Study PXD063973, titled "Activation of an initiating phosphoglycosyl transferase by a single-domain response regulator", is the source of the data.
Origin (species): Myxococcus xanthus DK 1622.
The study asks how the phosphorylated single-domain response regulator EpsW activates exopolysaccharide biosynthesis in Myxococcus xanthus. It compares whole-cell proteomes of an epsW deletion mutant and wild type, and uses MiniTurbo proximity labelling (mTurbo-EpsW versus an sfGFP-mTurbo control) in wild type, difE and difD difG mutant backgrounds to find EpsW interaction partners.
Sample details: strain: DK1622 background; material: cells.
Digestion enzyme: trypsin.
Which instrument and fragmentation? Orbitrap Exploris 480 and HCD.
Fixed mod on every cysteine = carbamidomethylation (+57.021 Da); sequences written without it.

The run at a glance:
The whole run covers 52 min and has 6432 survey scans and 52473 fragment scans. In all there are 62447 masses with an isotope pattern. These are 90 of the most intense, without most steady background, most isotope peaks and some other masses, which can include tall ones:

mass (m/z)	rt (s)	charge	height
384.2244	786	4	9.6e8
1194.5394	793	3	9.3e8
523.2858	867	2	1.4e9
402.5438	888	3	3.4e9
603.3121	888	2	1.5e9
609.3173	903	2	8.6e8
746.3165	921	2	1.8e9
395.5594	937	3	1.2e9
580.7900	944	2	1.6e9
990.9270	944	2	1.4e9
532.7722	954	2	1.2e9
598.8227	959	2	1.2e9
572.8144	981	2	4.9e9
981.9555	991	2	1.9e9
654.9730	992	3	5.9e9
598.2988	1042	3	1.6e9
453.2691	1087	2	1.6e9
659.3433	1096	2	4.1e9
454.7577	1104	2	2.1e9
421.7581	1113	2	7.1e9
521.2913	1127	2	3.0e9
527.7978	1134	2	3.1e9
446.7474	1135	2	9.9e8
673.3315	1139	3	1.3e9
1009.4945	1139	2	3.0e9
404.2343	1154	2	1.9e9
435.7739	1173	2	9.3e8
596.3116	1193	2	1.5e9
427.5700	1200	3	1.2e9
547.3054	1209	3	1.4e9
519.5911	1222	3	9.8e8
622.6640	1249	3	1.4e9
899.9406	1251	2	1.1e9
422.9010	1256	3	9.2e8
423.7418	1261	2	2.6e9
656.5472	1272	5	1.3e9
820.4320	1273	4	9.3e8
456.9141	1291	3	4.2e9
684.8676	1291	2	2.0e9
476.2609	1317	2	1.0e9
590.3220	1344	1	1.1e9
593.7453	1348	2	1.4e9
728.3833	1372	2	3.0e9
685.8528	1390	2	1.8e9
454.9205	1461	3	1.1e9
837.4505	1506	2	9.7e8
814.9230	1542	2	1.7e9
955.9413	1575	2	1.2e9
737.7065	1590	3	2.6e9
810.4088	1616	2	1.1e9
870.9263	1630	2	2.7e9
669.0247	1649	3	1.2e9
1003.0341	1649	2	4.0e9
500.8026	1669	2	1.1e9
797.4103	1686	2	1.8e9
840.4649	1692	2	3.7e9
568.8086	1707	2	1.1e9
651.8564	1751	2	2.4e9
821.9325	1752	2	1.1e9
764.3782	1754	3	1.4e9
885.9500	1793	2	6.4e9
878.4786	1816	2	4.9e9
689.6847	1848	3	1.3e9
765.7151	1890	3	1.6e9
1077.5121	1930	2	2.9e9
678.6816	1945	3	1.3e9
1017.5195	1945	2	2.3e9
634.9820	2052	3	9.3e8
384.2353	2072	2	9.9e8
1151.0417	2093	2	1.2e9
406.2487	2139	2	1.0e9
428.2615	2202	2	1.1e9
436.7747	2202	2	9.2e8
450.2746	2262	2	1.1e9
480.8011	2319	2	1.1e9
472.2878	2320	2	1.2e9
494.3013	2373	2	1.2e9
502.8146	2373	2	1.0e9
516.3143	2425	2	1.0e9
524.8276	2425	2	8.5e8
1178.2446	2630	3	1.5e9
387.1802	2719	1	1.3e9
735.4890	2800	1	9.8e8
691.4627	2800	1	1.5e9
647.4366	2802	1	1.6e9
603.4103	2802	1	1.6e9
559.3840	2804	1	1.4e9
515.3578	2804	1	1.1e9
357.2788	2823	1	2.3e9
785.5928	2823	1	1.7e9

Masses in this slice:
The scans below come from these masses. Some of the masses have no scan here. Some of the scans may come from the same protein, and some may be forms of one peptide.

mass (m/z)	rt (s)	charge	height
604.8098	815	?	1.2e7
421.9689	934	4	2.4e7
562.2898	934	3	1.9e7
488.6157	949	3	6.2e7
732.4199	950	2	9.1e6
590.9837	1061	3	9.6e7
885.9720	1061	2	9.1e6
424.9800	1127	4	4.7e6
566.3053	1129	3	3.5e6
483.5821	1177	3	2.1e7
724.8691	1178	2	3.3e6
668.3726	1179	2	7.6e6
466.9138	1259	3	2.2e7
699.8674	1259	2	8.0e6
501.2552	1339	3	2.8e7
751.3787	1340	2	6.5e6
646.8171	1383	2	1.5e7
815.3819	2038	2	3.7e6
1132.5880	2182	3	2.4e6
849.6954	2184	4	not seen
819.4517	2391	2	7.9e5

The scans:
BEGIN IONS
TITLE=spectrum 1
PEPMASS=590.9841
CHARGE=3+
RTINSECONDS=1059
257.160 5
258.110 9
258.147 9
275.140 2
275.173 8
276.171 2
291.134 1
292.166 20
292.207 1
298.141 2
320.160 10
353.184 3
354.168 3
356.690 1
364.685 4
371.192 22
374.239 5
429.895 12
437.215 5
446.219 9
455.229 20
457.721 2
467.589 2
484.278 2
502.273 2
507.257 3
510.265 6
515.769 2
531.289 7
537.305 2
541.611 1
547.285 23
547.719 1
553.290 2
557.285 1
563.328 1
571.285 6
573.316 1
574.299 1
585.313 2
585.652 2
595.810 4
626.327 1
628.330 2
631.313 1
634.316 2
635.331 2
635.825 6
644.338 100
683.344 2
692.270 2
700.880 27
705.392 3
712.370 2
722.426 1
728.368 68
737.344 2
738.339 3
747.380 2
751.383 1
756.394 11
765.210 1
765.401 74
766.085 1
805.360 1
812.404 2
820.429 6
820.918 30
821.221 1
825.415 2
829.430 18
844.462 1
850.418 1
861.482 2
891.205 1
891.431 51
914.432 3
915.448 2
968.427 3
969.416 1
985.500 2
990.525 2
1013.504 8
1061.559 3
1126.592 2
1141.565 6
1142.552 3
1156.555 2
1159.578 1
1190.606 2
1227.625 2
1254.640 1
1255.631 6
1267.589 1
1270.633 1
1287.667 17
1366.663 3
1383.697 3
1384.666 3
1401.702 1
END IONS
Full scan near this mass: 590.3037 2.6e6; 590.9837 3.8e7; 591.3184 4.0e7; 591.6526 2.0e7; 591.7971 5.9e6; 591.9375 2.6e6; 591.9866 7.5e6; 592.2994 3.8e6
Proposed sequence: IQELPEAERPAYVQK
Confidence: 0.99
From: Carboxyl transferase domain protein (MXAN_3759, Q1D5Y2)
Explained peaks: [(275.173, "y2 +QK"), (374.239, "y3 +V"), (537.305, "y4 +Y"), (705.392, "y6 +PA"), (531.289, "y9++ +AER"), (1190.606, "y10 +E"), (595.810, "y10++"), (1287.667, "y11 +P"), (644.338, "y11++"), (700.880, "y12++ +L"), (467.589, "y12+++"), (765.401, "y13++ +E"), (829.430, "y14++ +Q"), (553.290, "y14+++"), (371.192, "b3 +IQE"), (484.278, "b4 +L"), (257.160, "y2-H2O"), (258.147, "y2-NH3"), (844.462, "y7-NH3"), (1270.633, "y11-NH3"), (635.331, "y11-H2O++"), (635.825, "y11-NH3++"), (756.394, "y13-H2O++"), (820.429, "y14-H2O++"), (820.918, "y14-NH3++"), (353.184, "b3-H2O"), (354.168, "b3-NH3"), (585.313, "precursor-NH3+++"), (258.110, "int(QE)"), (298.141, "int(PEA)"), (585.652, "precursor-NH3+++ 13C")]

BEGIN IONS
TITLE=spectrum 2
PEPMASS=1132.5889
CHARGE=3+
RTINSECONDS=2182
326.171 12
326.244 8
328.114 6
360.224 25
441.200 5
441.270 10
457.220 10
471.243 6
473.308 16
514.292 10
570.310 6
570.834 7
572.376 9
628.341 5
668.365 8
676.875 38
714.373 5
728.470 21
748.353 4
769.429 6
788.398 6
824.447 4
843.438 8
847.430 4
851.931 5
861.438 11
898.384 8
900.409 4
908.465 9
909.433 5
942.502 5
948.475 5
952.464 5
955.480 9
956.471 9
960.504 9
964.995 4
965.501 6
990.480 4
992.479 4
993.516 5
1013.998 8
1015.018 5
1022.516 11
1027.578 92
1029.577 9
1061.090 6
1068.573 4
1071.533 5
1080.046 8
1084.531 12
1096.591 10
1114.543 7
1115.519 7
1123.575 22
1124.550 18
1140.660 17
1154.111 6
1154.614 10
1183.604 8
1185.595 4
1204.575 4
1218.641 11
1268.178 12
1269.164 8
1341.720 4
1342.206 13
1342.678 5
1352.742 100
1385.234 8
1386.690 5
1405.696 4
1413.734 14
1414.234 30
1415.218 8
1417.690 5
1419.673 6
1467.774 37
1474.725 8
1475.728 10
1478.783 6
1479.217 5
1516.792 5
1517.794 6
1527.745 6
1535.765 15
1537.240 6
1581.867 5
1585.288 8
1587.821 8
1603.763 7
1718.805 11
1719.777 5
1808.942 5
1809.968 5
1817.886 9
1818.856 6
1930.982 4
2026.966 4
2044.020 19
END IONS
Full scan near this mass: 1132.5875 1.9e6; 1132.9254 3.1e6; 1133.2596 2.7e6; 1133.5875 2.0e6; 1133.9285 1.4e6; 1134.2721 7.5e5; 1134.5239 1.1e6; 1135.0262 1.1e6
Proposed sequence: LLVDEGSFVEDAKLANNLDPDLPSDGVVIGVGK
Confidence: 0.99
From: Carboxyl transferase domain protein (MXAN_3759, Q1D5Y2)
Explained peaks: [(360.224, "y4"), (473.308, "y5 +I"), (572.376, "y6 +V"), (728.470, "y8 +GV"), (1027.578, "y11 +PSD"), (514.292, "y11++"), (1140.660, "y12 +L"), (570.834, "y12++"), (628.341, "y13++ +D"), (1352.742, "y14 +P"), (676.875, "y14++"), (1467.774, "y15 +D"), (1808.942, "y18 +NNL"), (1061.090, "y21++ +KLA"), (1096.591, "y22++ +A"), (1154.111, "y23++ +D"), (1218.641, "y24++ +E"), (1268.178, "y25++ +V"), (1341.720, "y26++ +F"), (1385.234, "y27++ +S"), (1413.734, "y28++ +G"), (1535.765, "y30++ +DE"), (1585.288, "y31++ +V"), (326.244, "b3 +LLV"), (441.270, "b4 +D"), (570.310, "b5 +E"), (714.373, "b7 +GS"), (861.438, "b8 +F"), (960.504, "b9 +V"), (1204.575, "b11 +ED"), (1516.792, "b14 +AKL"), (1587.821, "b15 +A"), (908.465, "b17++ +NN"), (964.995, "b18++ +L"), (2044.020, "b19 +D"), (1022.516, "b19++"), (668.365, "y14-NH3++"), (843.438, "b8-H2O"), (942.502, "b9-H2O"), (1071.533, "b10-H2O"), (1386.690, "b13-NH3"), (1013.998, "b19-NH3++"), (326.171, "int(LDP)"), (328.114, "int(DPD)"), (441.200, "int(LDPD)"), (965.501, "b18++ 13C"), (1154.614, "y23++ 13C"), (1414.234, "y28++ 13C"), (1517.794, "b14 13C")]

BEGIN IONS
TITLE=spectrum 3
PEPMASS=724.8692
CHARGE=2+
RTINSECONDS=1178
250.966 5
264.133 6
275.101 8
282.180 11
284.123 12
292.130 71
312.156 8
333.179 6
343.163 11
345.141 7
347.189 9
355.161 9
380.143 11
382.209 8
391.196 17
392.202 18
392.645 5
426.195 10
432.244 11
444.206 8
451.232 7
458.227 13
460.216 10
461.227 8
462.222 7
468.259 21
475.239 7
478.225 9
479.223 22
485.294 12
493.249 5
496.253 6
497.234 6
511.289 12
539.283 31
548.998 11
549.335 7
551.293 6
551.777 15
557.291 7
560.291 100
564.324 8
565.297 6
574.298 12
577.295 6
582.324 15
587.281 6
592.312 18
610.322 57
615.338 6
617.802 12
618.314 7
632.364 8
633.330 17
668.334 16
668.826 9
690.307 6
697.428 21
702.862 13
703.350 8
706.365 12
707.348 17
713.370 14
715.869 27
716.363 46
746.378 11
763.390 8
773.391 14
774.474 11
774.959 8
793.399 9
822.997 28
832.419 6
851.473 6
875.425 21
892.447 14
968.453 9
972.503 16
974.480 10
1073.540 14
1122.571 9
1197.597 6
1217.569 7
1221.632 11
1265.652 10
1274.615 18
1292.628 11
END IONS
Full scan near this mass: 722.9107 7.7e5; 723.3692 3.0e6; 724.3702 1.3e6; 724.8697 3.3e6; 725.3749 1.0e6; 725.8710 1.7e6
Proposed sequence: ITDQVEMFPGRR
Confidence: 0.99
From: Carboxyl transferase domain protein (MXAN_3759, Q1D5Y2)
Explained peaks: [(485.294, "y4"), (632.364, "y5 +F"), (763.390, "y6 +M"), (382.209, "y6++"), (892.447, "y7 +E"), (496.253, "y8++ +V"), (560.291, "y9++ +Q"), (617.802, "y10++ +D"), (668.334, "y11++ +T"), (458.227, "b4"), (557.291, "b5 +V"), (1274.615, "b11"), (468.259, "y4-NH3"), (615.338, "y5-NH3"), (746.378, "y6-NH3"), (875.425, "y7-NH3"), (974.480, "y8-NH3"), (551.293, "y9-H2O++"), (551.777, "y9-NH3++"), (1217.569, "y10-NH3"), (312.156, "b3-H2O"), (539.283, "b5-H2O"), (715.869, "precursor-H2O++"), (716.363, "precursor-NH3++"), (343.163, "int(DQV)"), (345.141, "int(TDQ)"), (444.206, "int(TDQV)")]

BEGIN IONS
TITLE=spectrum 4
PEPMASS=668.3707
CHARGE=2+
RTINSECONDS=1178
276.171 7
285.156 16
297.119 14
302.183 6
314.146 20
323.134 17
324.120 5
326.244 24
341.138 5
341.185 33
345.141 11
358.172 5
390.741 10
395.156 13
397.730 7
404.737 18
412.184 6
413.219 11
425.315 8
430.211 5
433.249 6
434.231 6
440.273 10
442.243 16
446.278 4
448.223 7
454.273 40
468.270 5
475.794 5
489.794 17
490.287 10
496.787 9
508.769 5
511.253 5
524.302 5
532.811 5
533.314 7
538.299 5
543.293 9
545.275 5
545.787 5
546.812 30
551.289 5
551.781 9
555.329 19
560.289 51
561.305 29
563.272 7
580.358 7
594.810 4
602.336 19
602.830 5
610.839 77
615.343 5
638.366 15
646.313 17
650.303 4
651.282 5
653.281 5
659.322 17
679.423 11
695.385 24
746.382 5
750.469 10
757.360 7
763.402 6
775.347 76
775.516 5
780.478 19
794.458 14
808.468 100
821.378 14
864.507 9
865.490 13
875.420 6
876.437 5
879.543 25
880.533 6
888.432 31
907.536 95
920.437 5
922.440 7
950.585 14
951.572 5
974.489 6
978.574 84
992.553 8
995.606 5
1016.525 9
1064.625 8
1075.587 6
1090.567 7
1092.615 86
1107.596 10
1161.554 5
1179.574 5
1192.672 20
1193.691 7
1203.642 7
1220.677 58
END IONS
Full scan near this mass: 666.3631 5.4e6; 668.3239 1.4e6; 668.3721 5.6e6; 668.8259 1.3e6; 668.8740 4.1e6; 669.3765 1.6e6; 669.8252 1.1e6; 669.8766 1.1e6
Proposed sequence: IDGRPVGIVANQP
Confidence: 0.99
From: Carboxyl transferase domain protein (MXAN_3759, Q1D5Y2)
Explained peaks: [(358.172, "y3 +NQP"), (442.243, "b4"), (638.366, "b6 +PV"), (695.385, "b7 +G"), (808.468, "b8 +I"), (404.737, "b8++"), (907.536, "b9 +V"), (454.273, "b9++"), (978.574, "b10 +A"), (489.794, "b10++"), (1092.615, "b11 +N"), (546.812, "b11++"), (1220.677, "b12 +Q"), (610.839, "b12++"), (412.184, "y4-NH3"), (511.253, "y5-NH3"), (602.830, "y12-H2O++"), (1075.587, "b11-NH3"), (538.299, "b11-NH3++"), (1203.642, "b12-NH3"), (602.336, "b12-NH3++"), (780.478, "a8"), (879.543, "a9"), (950.585, "a10"), (1064.625, "a11"), (285.156, "int(VAN)"), (314.146, "int(ANQ)")]

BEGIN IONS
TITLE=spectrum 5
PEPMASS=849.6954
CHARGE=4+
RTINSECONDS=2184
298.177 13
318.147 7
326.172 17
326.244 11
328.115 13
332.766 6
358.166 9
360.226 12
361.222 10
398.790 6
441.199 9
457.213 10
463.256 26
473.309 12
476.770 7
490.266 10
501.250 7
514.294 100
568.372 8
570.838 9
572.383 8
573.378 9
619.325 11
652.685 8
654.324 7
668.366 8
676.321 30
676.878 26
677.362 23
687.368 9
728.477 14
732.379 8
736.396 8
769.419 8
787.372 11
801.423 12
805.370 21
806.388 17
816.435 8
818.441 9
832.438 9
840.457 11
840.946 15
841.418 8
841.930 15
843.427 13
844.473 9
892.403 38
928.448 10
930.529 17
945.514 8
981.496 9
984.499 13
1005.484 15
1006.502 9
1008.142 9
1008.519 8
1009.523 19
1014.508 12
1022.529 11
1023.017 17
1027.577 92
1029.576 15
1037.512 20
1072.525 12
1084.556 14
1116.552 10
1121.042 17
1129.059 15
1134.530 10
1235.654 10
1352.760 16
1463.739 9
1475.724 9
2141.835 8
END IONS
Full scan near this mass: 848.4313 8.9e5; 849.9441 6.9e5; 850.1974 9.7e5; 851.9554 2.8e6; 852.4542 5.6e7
The same neutral mass as scan 2, at another charge and at about the same time. Recurring here: that scan's y5, y6, y8, y11, y11++, y12++, y14 and y14++.
Proposed sequence: LLVDEGSFVEDAKLANNLDPDLPSDGVVIGVGK
Confidence: 0.90
From: Carboxyl transferase domain protein (MXAN_3759, Q1D5Y2)
Explained peaks: [(360.226, "y4"), (473.309, "y5 +I"), (572.383, "y6 +V"), (728.477, "y8 +GV"), (930.529, "y10 +SD"), (1027.577, "y11 +P"), (514.294, "y11++"), (570.838, "y12++ +L"), (1352.760, "y14 +PD"), (676.878, "y14++"), (326.244, "b3 +LLV"), (1022.529, "b19++"), (668.366, "y14-NH3++"), (843.427, "b8-H2O"), (298.177, "int(LPS)"), (326.172, "int(LDP)"), (328.115, "int(DPD)"), (441.199, "int(LDPD)")]

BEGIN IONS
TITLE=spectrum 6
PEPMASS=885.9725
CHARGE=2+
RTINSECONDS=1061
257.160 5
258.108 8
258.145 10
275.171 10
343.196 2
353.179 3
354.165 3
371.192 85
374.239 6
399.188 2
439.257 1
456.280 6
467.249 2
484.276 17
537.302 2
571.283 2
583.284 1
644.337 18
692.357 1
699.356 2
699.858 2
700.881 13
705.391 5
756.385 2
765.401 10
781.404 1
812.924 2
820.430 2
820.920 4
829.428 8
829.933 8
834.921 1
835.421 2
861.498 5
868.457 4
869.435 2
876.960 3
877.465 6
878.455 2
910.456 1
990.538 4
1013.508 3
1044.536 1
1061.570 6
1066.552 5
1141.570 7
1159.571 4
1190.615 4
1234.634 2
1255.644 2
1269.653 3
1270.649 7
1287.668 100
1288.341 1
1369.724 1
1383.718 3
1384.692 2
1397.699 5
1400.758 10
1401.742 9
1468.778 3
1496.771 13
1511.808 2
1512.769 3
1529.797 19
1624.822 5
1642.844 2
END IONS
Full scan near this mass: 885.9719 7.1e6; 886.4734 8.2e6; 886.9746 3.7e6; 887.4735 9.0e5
The same neutral mass as scan 1, in a different charge state and at about the same time. Recurring here: scan 1's y4, y6, y10, y11, y11++, y12++, y13++ and y14++.
Proposed sequence: IQELPEAERPAYVQK
Confidence: 0.99
From: Carboxyl transferase domain protein (MXAN_3759, Q1D5Y2)
Explained peaks: [(275.171, "y2 +QK"), (374.239, "y3 +V"), (537.302, "y4 +Y"), (705.391, "y6 +PA"), (861.498, "y7 +R"), (990.538, "y8 +E"), (1061.570, "y9 +A"), (1190.615, "y10 +E"), (1287.668, "y11 +P"), (644.337, "y11++"), (1400.758, "y12 +L"), (700.881, "y12++"), (1529.797, "y13 +E"), (765.401, "y13++"), (829.428, "y14++ +Q"), (371.192, "b3 +IQE"), (484.276, "b4 +L"), (781.404, "b7 +PEA"), (910.456, "b8 +E"), (1066.552, "b9 +R"), (1234.634, "b11 +PA"), (1397.699, "b12 +Y"), (699.356, "b12++"), (1496.771, "b13 +V"), (1624.822, "b14 +Q"), (812.924, "b14++"), (257.160, "y2-H2O"), (258.145, "y2-NH3"), (1044.536, "y9-NH3"), (1269.653, "y11-H2O"), (1270.649, "y11-NH3"), (1383.718, "y12-NH3"), (1512.769, "y13-NH3"), (820.430, "y14-H2O++"), (820.920, "y14-NH3++"), (353.179, "b3-H2O"), (354.165, "b3-NH3"), (467.249, "b4-NH3"), (692.357, "b6-H2O"), (343.196, "a3"), (456.280, "a4"), (1468.778, "a13"), (876.960, "precursor-H2O++"), (877.465, "precursor-NH3++"), (258.108, "int(QE)"), (583.284, "int(PEAER)"), (699.858, "b12++ 13C"), (829.933, "y14++ 13C")]

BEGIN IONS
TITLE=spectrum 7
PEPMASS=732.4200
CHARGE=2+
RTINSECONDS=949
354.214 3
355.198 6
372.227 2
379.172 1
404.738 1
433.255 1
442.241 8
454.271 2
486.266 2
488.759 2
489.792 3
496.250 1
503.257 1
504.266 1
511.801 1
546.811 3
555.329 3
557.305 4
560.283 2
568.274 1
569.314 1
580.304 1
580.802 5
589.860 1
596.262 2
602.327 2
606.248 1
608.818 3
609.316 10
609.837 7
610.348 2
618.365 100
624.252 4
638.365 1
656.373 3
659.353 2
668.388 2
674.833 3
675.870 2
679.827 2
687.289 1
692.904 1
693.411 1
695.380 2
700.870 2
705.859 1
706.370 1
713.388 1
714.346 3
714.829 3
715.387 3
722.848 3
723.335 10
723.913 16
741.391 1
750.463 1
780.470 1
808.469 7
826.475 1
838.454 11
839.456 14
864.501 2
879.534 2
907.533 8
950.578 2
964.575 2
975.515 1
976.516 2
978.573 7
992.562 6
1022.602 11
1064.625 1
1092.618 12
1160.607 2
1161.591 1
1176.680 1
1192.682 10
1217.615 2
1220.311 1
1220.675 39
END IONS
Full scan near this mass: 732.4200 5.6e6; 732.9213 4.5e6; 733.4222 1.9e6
Compared with scan 4, this peptide measures about 128.10 Da heavier. Shared peaks include that scan's b8++, b9, b9++, b10, b10++, b11, b11++ and b12. Moved by the same mass: scan 4's y3 to 486.266 (y4 here).
Proposed sequence: IDGRPVGIVANQPK
Confidence: 0.99
From: Carboxyl transferase domain protein (MXAN_3759, Q1D5Y2)
Explained peaks: [(372.227, "y3 +QPK"), (486.266, "y4 +N"), (557.305, "y5 +A"), (656.373, "y6 +V"), (826.475, "y8 +GI"), (1022.602, "y10 +PV"), (511.801, "y10++"), (589.860, "y11++ +R"), (618.365, "y12++ +G"), (442.241, "b4"), (638.365, "b6 +PV"), (695.380, "b7 +G"), (808.469, "b8 +I"), (404.738, "b8++"), (907.533, "b9 +V"), (454.271, "b9++"), (978.573, "b10 +A"), (489.792, "b10++"), (1092.618, "b11 +N"), (546.811, "b11++"), (1220.675, "b12 +Q"), (354.214, "y3-H2O"), (355.198, "y3-NH3"), (602.327, "b12-NH3++"), (780.470, "a8"), (950.578, "a10"), (1064.625, "a11"), (1192.682, "a12"), (723.913, "precursor-NH3++")]

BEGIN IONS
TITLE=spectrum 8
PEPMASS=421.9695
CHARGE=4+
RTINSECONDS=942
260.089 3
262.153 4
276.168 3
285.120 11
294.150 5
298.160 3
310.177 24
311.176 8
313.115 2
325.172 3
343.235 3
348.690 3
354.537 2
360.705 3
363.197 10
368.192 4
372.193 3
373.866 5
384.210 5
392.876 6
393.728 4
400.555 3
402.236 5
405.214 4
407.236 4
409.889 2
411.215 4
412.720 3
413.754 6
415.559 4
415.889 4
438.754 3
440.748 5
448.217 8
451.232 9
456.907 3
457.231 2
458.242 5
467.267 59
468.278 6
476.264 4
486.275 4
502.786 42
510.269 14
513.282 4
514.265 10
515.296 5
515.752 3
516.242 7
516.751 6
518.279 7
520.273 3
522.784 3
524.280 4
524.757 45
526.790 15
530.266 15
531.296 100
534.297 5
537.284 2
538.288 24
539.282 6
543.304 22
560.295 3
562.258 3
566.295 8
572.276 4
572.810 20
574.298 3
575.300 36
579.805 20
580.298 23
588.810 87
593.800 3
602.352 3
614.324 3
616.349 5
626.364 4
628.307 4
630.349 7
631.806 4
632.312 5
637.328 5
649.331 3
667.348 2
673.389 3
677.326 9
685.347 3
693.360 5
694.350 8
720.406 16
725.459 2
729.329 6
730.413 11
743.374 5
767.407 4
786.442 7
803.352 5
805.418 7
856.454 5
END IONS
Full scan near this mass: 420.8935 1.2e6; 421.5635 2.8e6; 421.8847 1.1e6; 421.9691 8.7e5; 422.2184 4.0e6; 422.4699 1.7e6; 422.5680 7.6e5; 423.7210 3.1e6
Proposed sequence: LRDEYKQDVDIYK
Confidence: 0.99
From: Carboxyl transferase domain protein (MXAN_3759, Q1D5Y2)
Explained peaks: [(310.177, "y2 +YK"), (538.288, "y4 +DI"), (514.265, "b4"), (677.326, "b5 +Y"), (805.418, "b6 +K"), (524.757, "b8++ +QD"), (631.806, "b10++ +VD"), (520.273, "y4-H2O"), (368.192, "b3-NH3"), (458.242, "b7-H2O++"), (515.752, "b8-H2O++"), (516.242, "b8-NH3++"), (649.331, "a5"), (632.312, "b10++ 13C")]

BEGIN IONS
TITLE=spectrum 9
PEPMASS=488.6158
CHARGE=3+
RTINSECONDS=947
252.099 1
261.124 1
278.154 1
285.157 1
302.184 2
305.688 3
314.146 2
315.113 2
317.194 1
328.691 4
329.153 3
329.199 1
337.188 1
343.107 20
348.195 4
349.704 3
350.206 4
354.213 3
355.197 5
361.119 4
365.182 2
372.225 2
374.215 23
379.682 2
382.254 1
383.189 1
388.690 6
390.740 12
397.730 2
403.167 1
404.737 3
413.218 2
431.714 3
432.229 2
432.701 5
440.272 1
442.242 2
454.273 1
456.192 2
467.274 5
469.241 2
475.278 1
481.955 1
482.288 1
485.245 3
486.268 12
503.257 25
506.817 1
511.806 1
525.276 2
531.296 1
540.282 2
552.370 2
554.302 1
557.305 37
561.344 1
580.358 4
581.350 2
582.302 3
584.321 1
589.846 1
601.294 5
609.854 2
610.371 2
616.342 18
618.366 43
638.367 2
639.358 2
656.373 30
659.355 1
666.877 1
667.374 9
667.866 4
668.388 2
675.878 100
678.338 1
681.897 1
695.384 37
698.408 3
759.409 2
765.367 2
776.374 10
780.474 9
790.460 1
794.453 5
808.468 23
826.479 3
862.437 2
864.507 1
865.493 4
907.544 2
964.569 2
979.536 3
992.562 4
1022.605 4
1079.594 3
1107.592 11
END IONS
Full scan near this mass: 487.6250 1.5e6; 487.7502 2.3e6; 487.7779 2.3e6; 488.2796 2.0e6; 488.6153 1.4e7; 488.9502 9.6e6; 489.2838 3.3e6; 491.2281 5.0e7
The same neutral mass as scan 7, at another charge and at about the same time. The peaks in common include scan 7's y3, y4, y5, y6, y8, y10, y10++ and y12++.
Proposed sequence: IDGRPVGIVANQPK
Confidence: 0.99
From: Carboxyl transferase domain protein (MXAN_3759, Q1D5Y2)
Explained peaks: [(372.225, "y3 +QPK"), (486.268, "y4 +N"), (557.305, "y5 +A"), (656.373, "y6 +V"), (328.691, "y6++"), (826.479, "y8 +GI"), (1022.605, "y10 +PV"), (511.806, "y10++"), (618.366, "y12++ +GR"), (675.878, "y13++ +D"), (442.242, "b4"), (638.367, "b6 +PV"), (695.384, "b7 +G"), (348.195, "b7++"), (808.468, "b8 +I"), (404.737, "b8++"), (907.544, "b9 +V"), (454.273, "b9++"), (354.213, "y3-H2O"), (355.197, "y3-NH3"), (469.241, "y4-NH3"), (540.282, "y5-NH3"), (609.854, "y12-NH3++"), (666.877, "y13-H2O++"), (667.374, "y13-NH3++"), (790.460, "b8-H2O"), (610.371, "a6"), (780.474, "a8"), (285.157, "int(VAN)"), (314.146, "int(ANQ)"), (413.218, "int(VANQ)")]

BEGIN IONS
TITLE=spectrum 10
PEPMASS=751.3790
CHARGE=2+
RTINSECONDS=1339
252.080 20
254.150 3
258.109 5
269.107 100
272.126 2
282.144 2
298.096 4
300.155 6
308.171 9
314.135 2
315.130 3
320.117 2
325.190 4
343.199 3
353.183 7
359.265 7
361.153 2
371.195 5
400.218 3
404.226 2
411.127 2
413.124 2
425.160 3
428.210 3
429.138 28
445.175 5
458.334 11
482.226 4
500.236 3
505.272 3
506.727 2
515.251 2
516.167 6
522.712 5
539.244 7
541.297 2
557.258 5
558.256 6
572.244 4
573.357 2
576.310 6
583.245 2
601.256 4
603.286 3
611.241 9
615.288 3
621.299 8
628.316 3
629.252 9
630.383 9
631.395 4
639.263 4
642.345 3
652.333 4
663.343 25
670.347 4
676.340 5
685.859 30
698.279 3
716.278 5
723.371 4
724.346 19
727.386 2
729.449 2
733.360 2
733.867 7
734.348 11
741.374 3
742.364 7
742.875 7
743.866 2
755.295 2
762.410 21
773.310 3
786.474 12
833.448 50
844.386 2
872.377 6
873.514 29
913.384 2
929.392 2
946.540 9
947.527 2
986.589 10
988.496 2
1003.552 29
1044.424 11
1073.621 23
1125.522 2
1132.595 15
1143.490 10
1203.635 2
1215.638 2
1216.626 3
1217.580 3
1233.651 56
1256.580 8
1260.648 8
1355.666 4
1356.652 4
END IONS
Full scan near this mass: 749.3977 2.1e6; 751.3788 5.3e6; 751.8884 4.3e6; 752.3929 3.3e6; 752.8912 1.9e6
Proposed sequence: MHCSISGVGDVLVK
Confidence: 0.99
From: Carboxyl transferase domain protein (MXAN_3759, Q1D5Y2)
Explained peaks: [(359.265, "y3 +LVK"), (458.334, "y4 +V"), (573.357, "y5 +D"), (630.383, "y6 +G"), (729.449, "y7 +V"), (786.474, "y8 +G"), (873.514, "y9 +S"), (986.589, "y10 +I"), (1073.621, "y11 +S"), (1233.651, "y12 +C"), (685.859, "y13++ +H"), (269.107, "b2 +MH"), (429.138, "b3 +C"), (516.167, "b4 +S"), (629.252, "b5 +I"), (716.278, "b6 +S"), (773.310, "b7 +G"), (872.377, "b8 +V"), (929.392, "b9 +G"), (1044.424, "b10 +D"), (522.712, "b10++"), (1143.490, "b11 +V"), (572.244, "b11++"), (1256.580, "b12 +L"), (1215.638, "y12-H2O"), (1216.626, "y12-NH3"), (411.127, "b3-H2O"), (611.241, "b5-H2O"), (698.279, "b6-H2O"), (755.295, "b7-H2O"), (601.256, "a5"), (844.386, "a8"), (742.364, "precursor-H2O++"), (742.875, "precursor-NH3++"), (272.126, "int(VGD)"), (298.096, "int(HC)"), (361.153, "int(CSI)"), (371.195, "int(VGDV)")]

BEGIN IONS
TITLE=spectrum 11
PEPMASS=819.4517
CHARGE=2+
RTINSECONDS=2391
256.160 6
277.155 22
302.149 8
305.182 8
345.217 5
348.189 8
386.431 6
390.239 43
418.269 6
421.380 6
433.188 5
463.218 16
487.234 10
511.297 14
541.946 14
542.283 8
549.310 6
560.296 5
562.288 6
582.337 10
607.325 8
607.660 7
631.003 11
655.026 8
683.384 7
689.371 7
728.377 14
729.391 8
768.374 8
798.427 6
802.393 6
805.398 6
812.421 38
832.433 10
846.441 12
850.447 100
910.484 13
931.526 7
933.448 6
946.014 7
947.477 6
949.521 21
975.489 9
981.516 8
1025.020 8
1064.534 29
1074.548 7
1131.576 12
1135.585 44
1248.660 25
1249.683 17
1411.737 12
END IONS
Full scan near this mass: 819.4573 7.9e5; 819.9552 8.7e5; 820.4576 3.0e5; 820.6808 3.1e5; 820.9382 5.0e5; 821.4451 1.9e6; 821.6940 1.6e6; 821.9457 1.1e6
Proposed sequence: LLYLADVPGFMIGTK
Confidence: 0.99
From: Carboxyl transferase domain protein (MXAN_3759, Q1D5Y2)
Explained peaks: [(305.182, "y3 +GTK"), (418.269, "y4 +I"), (549.310, "y5 +M"), (850.447, "y8 +PGF"), (949.521, "y9 +V"), (1064.534, "y10 +D"), (1135.585, "y11 +A"), (1248.660, "y12 +L"), (1411.737, "y13 +Y"), (390.239, "b3 +LLY"), (832.433, "y8-H2O"), (277.155, "int(LY)"), (302.149, "int(PGF)"), (433.188, "int(PGFM)"), (463.218, "int(YLAD)")]

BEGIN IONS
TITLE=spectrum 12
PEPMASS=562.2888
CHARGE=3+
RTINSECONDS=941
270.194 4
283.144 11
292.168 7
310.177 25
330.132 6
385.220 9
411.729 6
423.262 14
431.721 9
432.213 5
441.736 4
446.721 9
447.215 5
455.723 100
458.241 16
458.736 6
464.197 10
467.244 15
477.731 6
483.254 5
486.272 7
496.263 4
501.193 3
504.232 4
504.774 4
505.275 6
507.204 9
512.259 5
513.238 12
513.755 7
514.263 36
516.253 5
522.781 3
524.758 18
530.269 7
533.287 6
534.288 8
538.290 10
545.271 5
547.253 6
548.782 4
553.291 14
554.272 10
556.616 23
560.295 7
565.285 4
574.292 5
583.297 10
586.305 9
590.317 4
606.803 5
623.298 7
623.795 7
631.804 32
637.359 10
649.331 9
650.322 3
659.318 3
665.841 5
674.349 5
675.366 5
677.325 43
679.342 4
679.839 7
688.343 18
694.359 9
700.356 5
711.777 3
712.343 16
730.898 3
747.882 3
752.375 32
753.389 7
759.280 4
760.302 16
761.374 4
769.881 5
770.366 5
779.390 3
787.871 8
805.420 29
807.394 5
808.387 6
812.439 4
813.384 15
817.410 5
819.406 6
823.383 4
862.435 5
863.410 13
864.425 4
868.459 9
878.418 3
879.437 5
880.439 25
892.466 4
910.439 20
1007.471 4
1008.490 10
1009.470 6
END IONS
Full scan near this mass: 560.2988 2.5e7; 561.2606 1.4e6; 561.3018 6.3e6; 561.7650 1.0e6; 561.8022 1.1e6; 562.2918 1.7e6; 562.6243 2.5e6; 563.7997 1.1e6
The same neutral mass as scan 8, in a different charge state and at about the same time. The peaks in common include that scan's b4, b5, b6, b8++, b10++, y2 and y4.
Proposed sequence: LRDEYKQDVDIYK
Confidence: 0.99
From: Carboxyl transferase domain protein (MXAN_3759, Q1D5Y2)
Explained peaks: [(310.177, "y2 +YK"), (423.262, "y3 +I"), (538.290, "y4 +D"), (637.359, "y5 +V"), (752.375, "y6 +D"), (880.439, "y7 +Q"), (504.774, "y8++ +K"), (586.305, "y9++ +Y"), (270.194, "b2 +LR"), (385.220, "b3 +D"), (514.263, "b4 +E"), (677.325, "b5 +Y"), (805.420, "b6 +K"), (467.244, "b7++ +Q"), (524.758, "b8++ +D"), (574.292, "b9++ +V"), (631.804, "b10++ +D"), (688.343, "b11++ +I"), (769.881, "b12++ +Y"), (292.168, "y2-H2O"), (862.435, "y7-H2O"), (863.410, "y7-NH3"), (431.721, "y7-H2O++"), (432.213, "y7-NH3++"), (496.263, "y8-NH3++"), (659.318, "b5-H2O"), (458.241, "b7-H2O++"), (458.736, "b7-NH3++"), (565.285, "b9-H2O++"), (623.298, "b10-NH3++"), (679.342, "b11-H2O++"), (679.839, "b11-NH3++"), (761.374, "b12-NH3++"), (486.272, "a4"), (649.331, "a5"), (556.616, "precursor-NH3+++"), (330.132, "int(DVD)"), (623.795, "b10-NH3++ 13C")]

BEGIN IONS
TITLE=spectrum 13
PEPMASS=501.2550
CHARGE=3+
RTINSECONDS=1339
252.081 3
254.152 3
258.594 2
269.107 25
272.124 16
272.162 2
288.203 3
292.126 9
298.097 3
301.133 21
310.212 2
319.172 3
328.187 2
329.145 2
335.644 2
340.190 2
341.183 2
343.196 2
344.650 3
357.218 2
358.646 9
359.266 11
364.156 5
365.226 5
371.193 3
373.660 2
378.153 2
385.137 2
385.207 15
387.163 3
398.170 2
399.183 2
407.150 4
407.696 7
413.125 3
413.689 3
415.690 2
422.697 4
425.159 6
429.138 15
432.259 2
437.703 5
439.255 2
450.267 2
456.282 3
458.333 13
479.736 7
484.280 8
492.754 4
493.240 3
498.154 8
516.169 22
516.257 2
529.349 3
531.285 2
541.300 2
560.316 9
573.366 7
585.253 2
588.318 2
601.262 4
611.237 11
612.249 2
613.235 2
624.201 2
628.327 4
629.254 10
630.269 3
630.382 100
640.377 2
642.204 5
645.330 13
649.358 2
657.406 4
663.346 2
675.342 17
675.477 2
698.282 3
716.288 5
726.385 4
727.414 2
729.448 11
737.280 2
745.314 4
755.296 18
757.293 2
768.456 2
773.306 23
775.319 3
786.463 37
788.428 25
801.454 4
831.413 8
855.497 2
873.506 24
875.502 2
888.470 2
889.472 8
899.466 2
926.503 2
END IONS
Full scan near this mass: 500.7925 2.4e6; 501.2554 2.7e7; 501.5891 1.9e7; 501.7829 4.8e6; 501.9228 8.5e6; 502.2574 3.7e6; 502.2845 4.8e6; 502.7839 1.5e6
Same neutral mass as scan 10, in a different charge state and at about the same time. Recurring here: that scan's b6, b7, y3, y4, y5, y6, y7 and y9.
Proposed sequence: MHCSISGVGDVLVK
Confidence: 0.99
From: Carboxyl transferase domain protein (MXAN_3759, Q1D5Y2)
Explained peaks: [(359.266, "y3 +LVK"), (458.333, "y4 +V"), (573.366, "y5 +D"), (630.382, "y6 +G"), (729.448, "y7 +V"), (365.226, "y7++"), (873.506, "y9 +SG"), (269.107, "b2 +MH"), (429.138, "b3 +C"), (516.169, "b4 +S"), (629.254, "b5 +I"), (716.288, "b6 +S"), (358.646, "b6++"), (773.306, "b7 +G"), (768.456, "y8-H2O"), (855.497, "y9-H2O"), (498.154, "b4-H2O"), (611.237, "b5-H2O"), (698.282, "b6-H2O"), (755.296, "b7-H2O"), (378.153, "b7-H2O++"), (601.262, "a5"), (745.314, "a7"), (272.124, "int(VGD)"), (298.097, "int(HC)"), (328.187, "int(DVL)"), (329.145, "int(GVGD)"), (371.193, "int(VGDV)"), (385.207, "int(GDVL)")]

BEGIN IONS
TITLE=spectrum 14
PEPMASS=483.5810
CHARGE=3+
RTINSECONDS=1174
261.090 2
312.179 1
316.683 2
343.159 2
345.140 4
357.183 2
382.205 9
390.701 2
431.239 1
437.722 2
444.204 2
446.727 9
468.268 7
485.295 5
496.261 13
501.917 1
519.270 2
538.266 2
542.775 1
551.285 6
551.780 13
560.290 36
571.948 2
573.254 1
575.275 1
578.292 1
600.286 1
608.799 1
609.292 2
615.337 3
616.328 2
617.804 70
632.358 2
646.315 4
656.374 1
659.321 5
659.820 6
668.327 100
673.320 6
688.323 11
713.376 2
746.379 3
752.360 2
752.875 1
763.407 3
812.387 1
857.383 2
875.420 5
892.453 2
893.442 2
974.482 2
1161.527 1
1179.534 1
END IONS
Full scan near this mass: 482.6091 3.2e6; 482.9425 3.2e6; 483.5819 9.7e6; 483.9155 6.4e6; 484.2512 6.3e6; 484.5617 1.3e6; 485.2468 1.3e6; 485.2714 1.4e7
Same neutral mass as scan 3, in a different charge state and at about the same time. The peaks in common include that scan's y5, y6, y6++, y7, y8++, y9++, y10++ and y11++.
Proposed sequence: ITDQVEMFPGRR
Confidence: 0.99
From: Carboxyl transferase domain protein (MXAN_3759, Q1D5Y2)
Explained peaks: [(485.295, "y4"), (632.358, "y5 +F"), (316.683, "y5++"), (763.407, "y6 +M"), (382.205, "y6++"), (892.453, "y7 +E"), (446.727, "y7++"), (496.261, "y8++ +V"), (560.290, "y9++ +Q"), (617.804, "y10++ +D"), (668.327, "y11++ +T"), (468.268, "y4-NH3"), (615.337, "y5-NH3"), (746.379, "y6-NH3"), (875.420, "y7-NH3"), (437.722, "y7-H2O++"), (974.482, "y8-NH3"), (551.285, "y9-H2O++"), (551.780, "y9-NH3++"), (608.799, "y10-H2O++"), (609.292, "y10-NH3++"), (659.321, "y11-H2O++"), (659.820, "y11-NH3++"), (261.090, "int(EM)"), (343.159, "int(DQV)"), (345.140, "int(TDQ)")]

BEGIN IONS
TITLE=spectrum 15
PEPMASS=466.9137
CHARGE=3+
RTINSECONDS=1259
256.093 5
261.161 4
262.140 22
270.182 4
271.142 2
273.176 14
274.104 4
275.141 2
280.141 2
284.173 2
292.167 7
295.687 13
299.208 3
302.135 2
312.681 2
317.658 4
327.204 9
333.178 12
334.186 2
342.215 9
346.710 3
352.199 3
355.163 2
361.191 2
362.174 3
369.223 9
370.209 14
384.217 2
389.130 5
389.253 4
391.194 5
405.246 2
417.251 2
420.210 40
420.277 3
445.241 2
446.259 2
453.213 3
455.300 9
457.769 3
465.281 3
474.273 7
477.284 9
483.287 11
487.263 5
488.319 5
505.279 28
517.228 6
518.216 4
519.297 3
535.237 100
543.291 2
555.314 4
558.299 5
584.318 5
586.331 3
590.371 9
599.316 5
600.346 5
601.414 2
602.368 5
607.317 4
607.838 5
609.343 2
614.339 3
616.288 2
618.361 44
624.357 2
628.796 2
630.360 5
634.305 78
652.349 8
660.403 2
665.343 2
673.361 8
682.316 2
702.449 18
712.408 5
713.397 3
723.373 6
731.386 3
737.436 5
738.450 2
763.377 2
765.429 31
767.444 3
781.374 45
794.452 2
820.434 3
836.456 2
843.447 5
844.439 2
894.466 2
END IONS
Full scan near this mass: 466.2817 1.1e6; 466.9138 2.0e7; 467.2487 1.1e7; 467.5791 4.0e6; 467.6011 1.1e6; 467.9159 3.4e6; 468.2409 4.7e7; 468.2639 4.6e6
Proposed sequence: YKGGVLFVDSADK
Confidence: 0.99
From: Carboxyl transferase domain protein (MXAN_3759, Q1D5Y2)
Explained peaks: [(262.140, "y2 +DK"), (333.178, "y3 +A"), (420.210, "y4 +S"), (535.237, "y5 +D"), (634.305, "y6 +V"), (317.658, "y6++"), (781.374, "y7 +F"), (391.194, "y7++"), (894.466, "y8 +L"), (292.167, "b2 +YK"), (505.279, "b5 +GGV"), (618.361, "b6 +L"), (765.429, "b7 +F"), (517.228, "y5-H2O"), (518.216, "y5-NH3"), (616.288, "y6-H2O"), (275.141, "b2-NH3"), (487.263, "b5-H2O"), (600.346, "b6-H2O"), (477.284, "a5"), (590.371, "a6"), (737.436, "a7"), (256.093, "int(DSA-H2O)"), (261.161, "int(LF)"), (270.182, "int(GVL)"), (274.104, "int(DSA)"), (302.135, "int(VDS)"), (327.204, "int(GGVL)"), (342.215, "int(KGGV)"), (362.174, "int(FVD)"), (389.130, "int(DSAD)"), (417.251, "int(GVLF)")]

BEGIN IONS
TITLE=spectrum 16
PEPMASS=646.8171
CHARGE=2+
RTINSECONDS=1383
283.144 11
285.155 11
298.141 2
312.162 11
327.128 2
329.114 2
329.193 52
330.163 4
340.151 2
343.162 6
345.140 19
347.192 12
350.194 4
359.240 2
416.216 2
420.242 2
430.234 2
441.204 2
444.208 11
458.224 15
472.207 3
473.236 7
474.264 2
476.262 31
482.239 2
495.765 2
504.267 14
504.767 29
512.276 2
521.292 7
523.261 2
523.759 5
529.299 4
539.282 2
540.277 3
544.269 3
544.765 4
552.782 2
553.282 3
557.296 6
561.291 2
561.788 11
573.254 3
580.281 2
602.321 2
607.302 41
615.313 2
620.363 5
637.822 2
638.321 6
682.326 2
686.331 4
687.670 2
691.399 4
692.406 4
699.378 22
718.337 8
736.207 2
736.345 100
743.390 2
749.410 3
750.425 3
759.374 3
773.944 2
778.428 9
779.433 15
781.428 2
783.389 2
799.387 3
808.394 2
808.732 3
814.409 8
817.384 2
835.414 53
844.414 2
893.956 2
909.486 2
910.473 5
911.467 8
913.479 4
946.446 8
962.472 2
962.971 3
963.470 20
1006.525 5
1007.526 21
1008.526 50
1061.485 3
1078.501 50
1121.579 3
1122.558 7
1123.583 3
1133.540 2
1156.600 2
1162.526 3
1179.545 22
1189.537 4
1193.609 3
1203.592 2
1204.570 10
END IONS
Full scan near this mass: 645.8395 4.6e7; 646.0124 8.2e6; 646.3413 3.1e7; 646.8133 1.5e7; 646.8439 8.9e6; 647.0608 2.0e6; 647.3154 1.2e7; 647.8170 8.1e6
Compared with scan 14, this peptide measures about 156.10 Da lighter. Shifted by that mass, divided by the ion's charge: that scan's y4 to 329.193 (y3 here), y5 to 476.262 (y4 here), y6 to 607.302 (y5 here), y7 to 736.345 (y6 here), y9++ to 482.239 (y8++ here).
Proposed sequence: ITDQVEMFPGR
Confidence: 0.99
From: Carboxyl transferase domain protein (MXAN_3759, Q1D5Y2)
Explained peaks: [(329.193, "y3 +PGR"), (476.262, "y4 +F"), (607.302, "y5 +M"), (736.345, "y6 +E"), (835.414, "y7 +V"), (963.470, "y8 +Q"), (482.239, "y8++"), (1078.501, "y9 +D"), (1179.545, "y10 +T"), (330.163, "b3 +ITD"), (458.224, "b4 +Q"), (557.296, "b5 +V"), (686.331, "b6 +E"), (817.384, "b7 +M"), (312.162, "y3-NH3"), (718.337, "y6-H2O"), (473.236, "y8-H2O++"), (1162.526, "y10-NH3"), (539.282, "b5-H2O"), (529.299, "a5"), (327.128, "int(TDQ-H2O)"), (343.162, "int(DQV)"), (345.140, "int(TDQ)"), (444.208, "int(TDQV)"), (472.207, "int(DQVE)")]
Further peaks fit a co-eluting peptide: VANPMSAVTSSVK [z=2] - b3 285.155, y4 420.242, y5 521.292, y6 620.363, y7 691.399, y8 778.428, y10 1006.525

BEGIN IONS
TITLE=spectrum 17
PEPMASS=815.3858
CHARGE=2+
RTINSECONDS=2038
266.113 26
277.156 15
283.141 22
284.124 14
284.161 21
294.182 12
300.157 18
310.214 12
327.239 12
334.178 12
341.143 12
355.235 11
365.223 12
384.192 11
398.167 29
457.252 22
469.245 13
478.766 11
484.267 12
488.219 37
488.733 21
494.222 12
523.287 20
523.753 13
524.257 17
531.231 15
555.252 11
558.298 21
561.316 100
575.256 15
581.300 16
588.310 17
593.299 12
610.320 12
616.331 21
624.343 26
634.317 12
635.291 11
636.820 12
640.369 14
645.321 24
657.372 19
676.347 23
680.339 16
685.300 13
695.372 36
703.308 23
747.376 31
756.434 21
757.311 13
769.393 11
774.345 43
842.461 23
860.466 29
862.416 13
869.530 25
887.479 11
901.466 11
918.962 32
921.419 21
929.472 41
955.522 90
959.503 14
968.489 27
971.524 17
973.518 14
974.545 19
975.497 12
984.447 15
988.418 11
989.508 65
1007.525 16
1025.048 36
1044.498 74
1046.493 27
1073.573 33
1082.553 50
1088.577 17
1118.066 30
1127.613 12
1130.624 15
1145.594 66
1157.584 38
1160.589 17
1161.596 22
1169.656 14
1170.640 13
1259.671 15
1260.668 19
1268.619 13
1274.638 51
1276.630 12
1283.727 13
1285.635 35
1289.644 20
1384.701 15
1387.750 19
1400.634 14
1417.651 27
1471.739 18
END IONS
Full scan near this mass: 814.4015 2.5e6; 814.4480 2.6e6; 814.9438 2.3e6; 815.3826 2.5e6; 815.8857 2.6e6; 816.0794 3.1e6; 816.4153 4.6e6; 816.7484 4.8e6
Proposed sequence: YIGYFPENFSQAPP
Confidence: 0.45
From: Carboxyl transferase domain protein (MXAN_3759, Q1D5Y2), if the peptide is right
Explained peaks: [(284.161, "y3 +APP"), (277.156, "b2 +YI"), (334.178, "b3 +G"), (984.447, "b8"), (1417.651, "b12"), (1400.634, "b12-NH3")]

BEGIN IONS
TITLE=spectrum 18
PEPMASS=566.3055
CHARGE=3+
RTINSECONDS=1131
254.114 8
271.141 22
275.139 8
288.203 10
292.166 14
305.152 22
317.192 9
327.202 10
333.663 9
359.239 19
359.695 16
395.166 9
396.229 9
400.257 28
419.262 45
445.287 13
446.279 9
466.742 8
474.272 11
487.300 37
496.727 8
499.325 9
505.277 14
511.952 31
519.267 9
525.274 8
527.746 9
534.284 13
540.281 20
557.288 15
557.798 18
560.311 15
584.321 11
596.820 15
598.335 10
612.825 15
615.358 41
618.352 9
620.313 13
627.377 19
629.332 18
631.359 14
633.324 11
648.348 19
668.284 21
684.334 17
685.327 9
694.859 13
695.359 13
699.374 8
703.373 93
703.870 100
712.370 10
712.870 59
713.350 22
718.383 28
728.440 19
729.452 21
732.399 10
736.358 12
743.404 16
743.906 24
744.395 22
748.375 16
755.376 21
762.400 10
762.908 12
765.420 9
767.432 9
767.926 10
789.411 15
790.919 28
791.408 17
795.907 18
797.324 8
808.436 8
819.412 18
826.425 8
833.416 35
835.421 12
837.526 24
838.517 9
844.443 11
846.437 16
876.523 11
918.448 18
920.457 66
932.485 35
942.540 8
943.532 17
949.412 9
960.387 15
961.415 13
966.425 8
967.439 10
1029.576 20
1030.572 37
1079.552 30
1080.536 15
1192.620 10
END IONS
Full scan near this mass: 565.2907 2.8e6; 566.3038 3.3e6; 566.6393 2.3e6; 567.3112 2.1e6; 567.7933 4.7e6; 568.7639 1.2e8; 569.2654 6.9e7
Relative to scan 15, the neutral mass is about 298.18 Da heavier. Recurring here: that scan's b2, b5, b6 and b7. Shifted by that mass: that scan's y2 to 560.311 (y5 here), y3 to 631.359 (y6 here), y4 to 718.383 (y7 here), y5 to 833.416 (y8 here), y6 to 932.485 (y9 here).
Proposed sequence: YKGGVLFVDSADKAAR
Confidence: 0.99
From: Carboxyl transferase domain protein (MXAN_3759, Q1D5Y2)
Explained peaks: [(317.192, "y3 +AAR"), (445.287, "y4 +K"), (560.311, "y5 +D"), (631.359, "y6 +A"), (718.383, "y7 +S"), (359.695, "y7++"), (833.416, "y8 +D"), (932.485, "y9 +V"), (466.742, "y9++"), (1079.552, "y10 +F"), (540.281, "y10++"), (1192.620, "y11 +L"), (596.820, "y11++"), (703.373, "y14++ +GGV"), (767.432, "y15++ +K"), (511.952, "y15+++"), (292.166, "b2 +YK"), (505.277, "b5 +GGV"), (618.352, "b6 +L"), (765.420, "b7 +F"), (694.859, "y14-NH3++"), (275.139, "b2-NH3"), (525.274, "b10-NH3++"), (327.202, "int(GGVL)"), (695.359, "y14-NH3++ 13C"), (703.870, "y14++ 13C")]
Further peaks fit a co-eluting peptide: NGVEAGHSDVLQQAIR [z=3] - b3 271.141, y2 288.203, y3 359.239, y4 487.300, y5 615.358, y6 728.440, y8 942.540, b10 966.425

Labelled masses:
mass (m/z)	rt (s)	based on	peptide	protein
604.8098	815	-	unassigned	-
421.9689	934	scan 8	LRDEYKQDVDIYK	Carboxyl transferase domain protein (Q1D5Y2)
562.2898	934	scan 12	LRDEYKQDVDIYK	Carboxyl transferase domain protein (Q1D5Y2)
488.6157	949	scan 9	IDGRPVGIVANQPK	Carboxyl transferase domain protein (Q1D5Y2)
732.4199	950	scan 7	IDGRPVGIVANQPK	Carboxyl transferase domain protein (Q1D5Y2)
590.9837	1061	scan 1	IQELPEAERPAYVQK	Carboxyl transferase domain protein (Q1D5Y2)
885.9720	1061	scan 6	IQELPEAERPAYVQK	Carboxyl transferase domain protein (Q1D5Y2)
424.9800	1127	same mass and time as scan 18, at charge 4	YKGGVLFVDSADKAAR	Carboxyl transferase domain protein (Q1D5Y2)
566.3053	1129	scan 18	YKGGVLFVDSADKAAR	Carboxyl transferase domain protein (Q1D5Y2)
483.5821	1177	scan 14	ITDQVEMFPGRR	Carboxyl transferase domain protein (Q1D5Y2)
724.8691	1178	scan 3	ITDQVEMFPGRR	Carboxyl transferase domain protein (Q1D5Y2)
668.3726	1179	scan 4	IDGRPVGIVANQP	Carboxyl transferase domain protein (Q1D5Y2)
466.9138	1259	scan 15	YKGGVLFVDSADK	Carboxyl transferase domain protein (Q1D5Y2)
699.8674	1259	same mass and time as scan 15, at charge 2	YKGGVLFVDSADK	Carboxyl transferase domain protein (Q1D5Y2)
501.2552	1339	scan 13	MHCSISGVGDVLVK	Carboxyl transferase domain protein (Q1D5Y2)
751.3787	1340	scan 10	MHCSISGVGDVLVK	Carboxyl transferase domain protein (Q1D5Y2)
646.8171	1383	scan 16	ITDQVEMFPGR	Carboxyl transferase domain protein (Q1D5Y2)
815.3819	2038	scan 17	YIGYFPENFSQAPP (only a guess)	Carboxyl transferase domain protein (Q1D5Y2), if the peptide is right
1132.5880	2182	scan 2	LLVDEGSFVEDAKLANNLDPDLPSDGVVIGVGK	Carboxyl transferase domain protein (Q1D5Y2)
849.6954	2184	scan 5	LLVDEGSFVEDAKLANNLDPDLPSDGVVIGVGK	Carboxyl transferase domain protein (Q1D5Y2)
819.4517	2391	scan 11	LLYLADVPGFMIGTK	Carboxyl transferase domain protein (Q1D5Y2)

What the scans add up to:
- Scans 1, 2, 3, 4, 5, 6, 7, 8, 9, 10, 11, 12, 13, 14, 15, 16 and 18: 11 peptides of Carboxyl transferase domain protein (MXAN_3759, Q1D5Y2). These scans cover residues 44-76, 129-140, 215-228, 312-341, 353-367 and 442-469 of its 513 residues. Scan 17 may belong here too.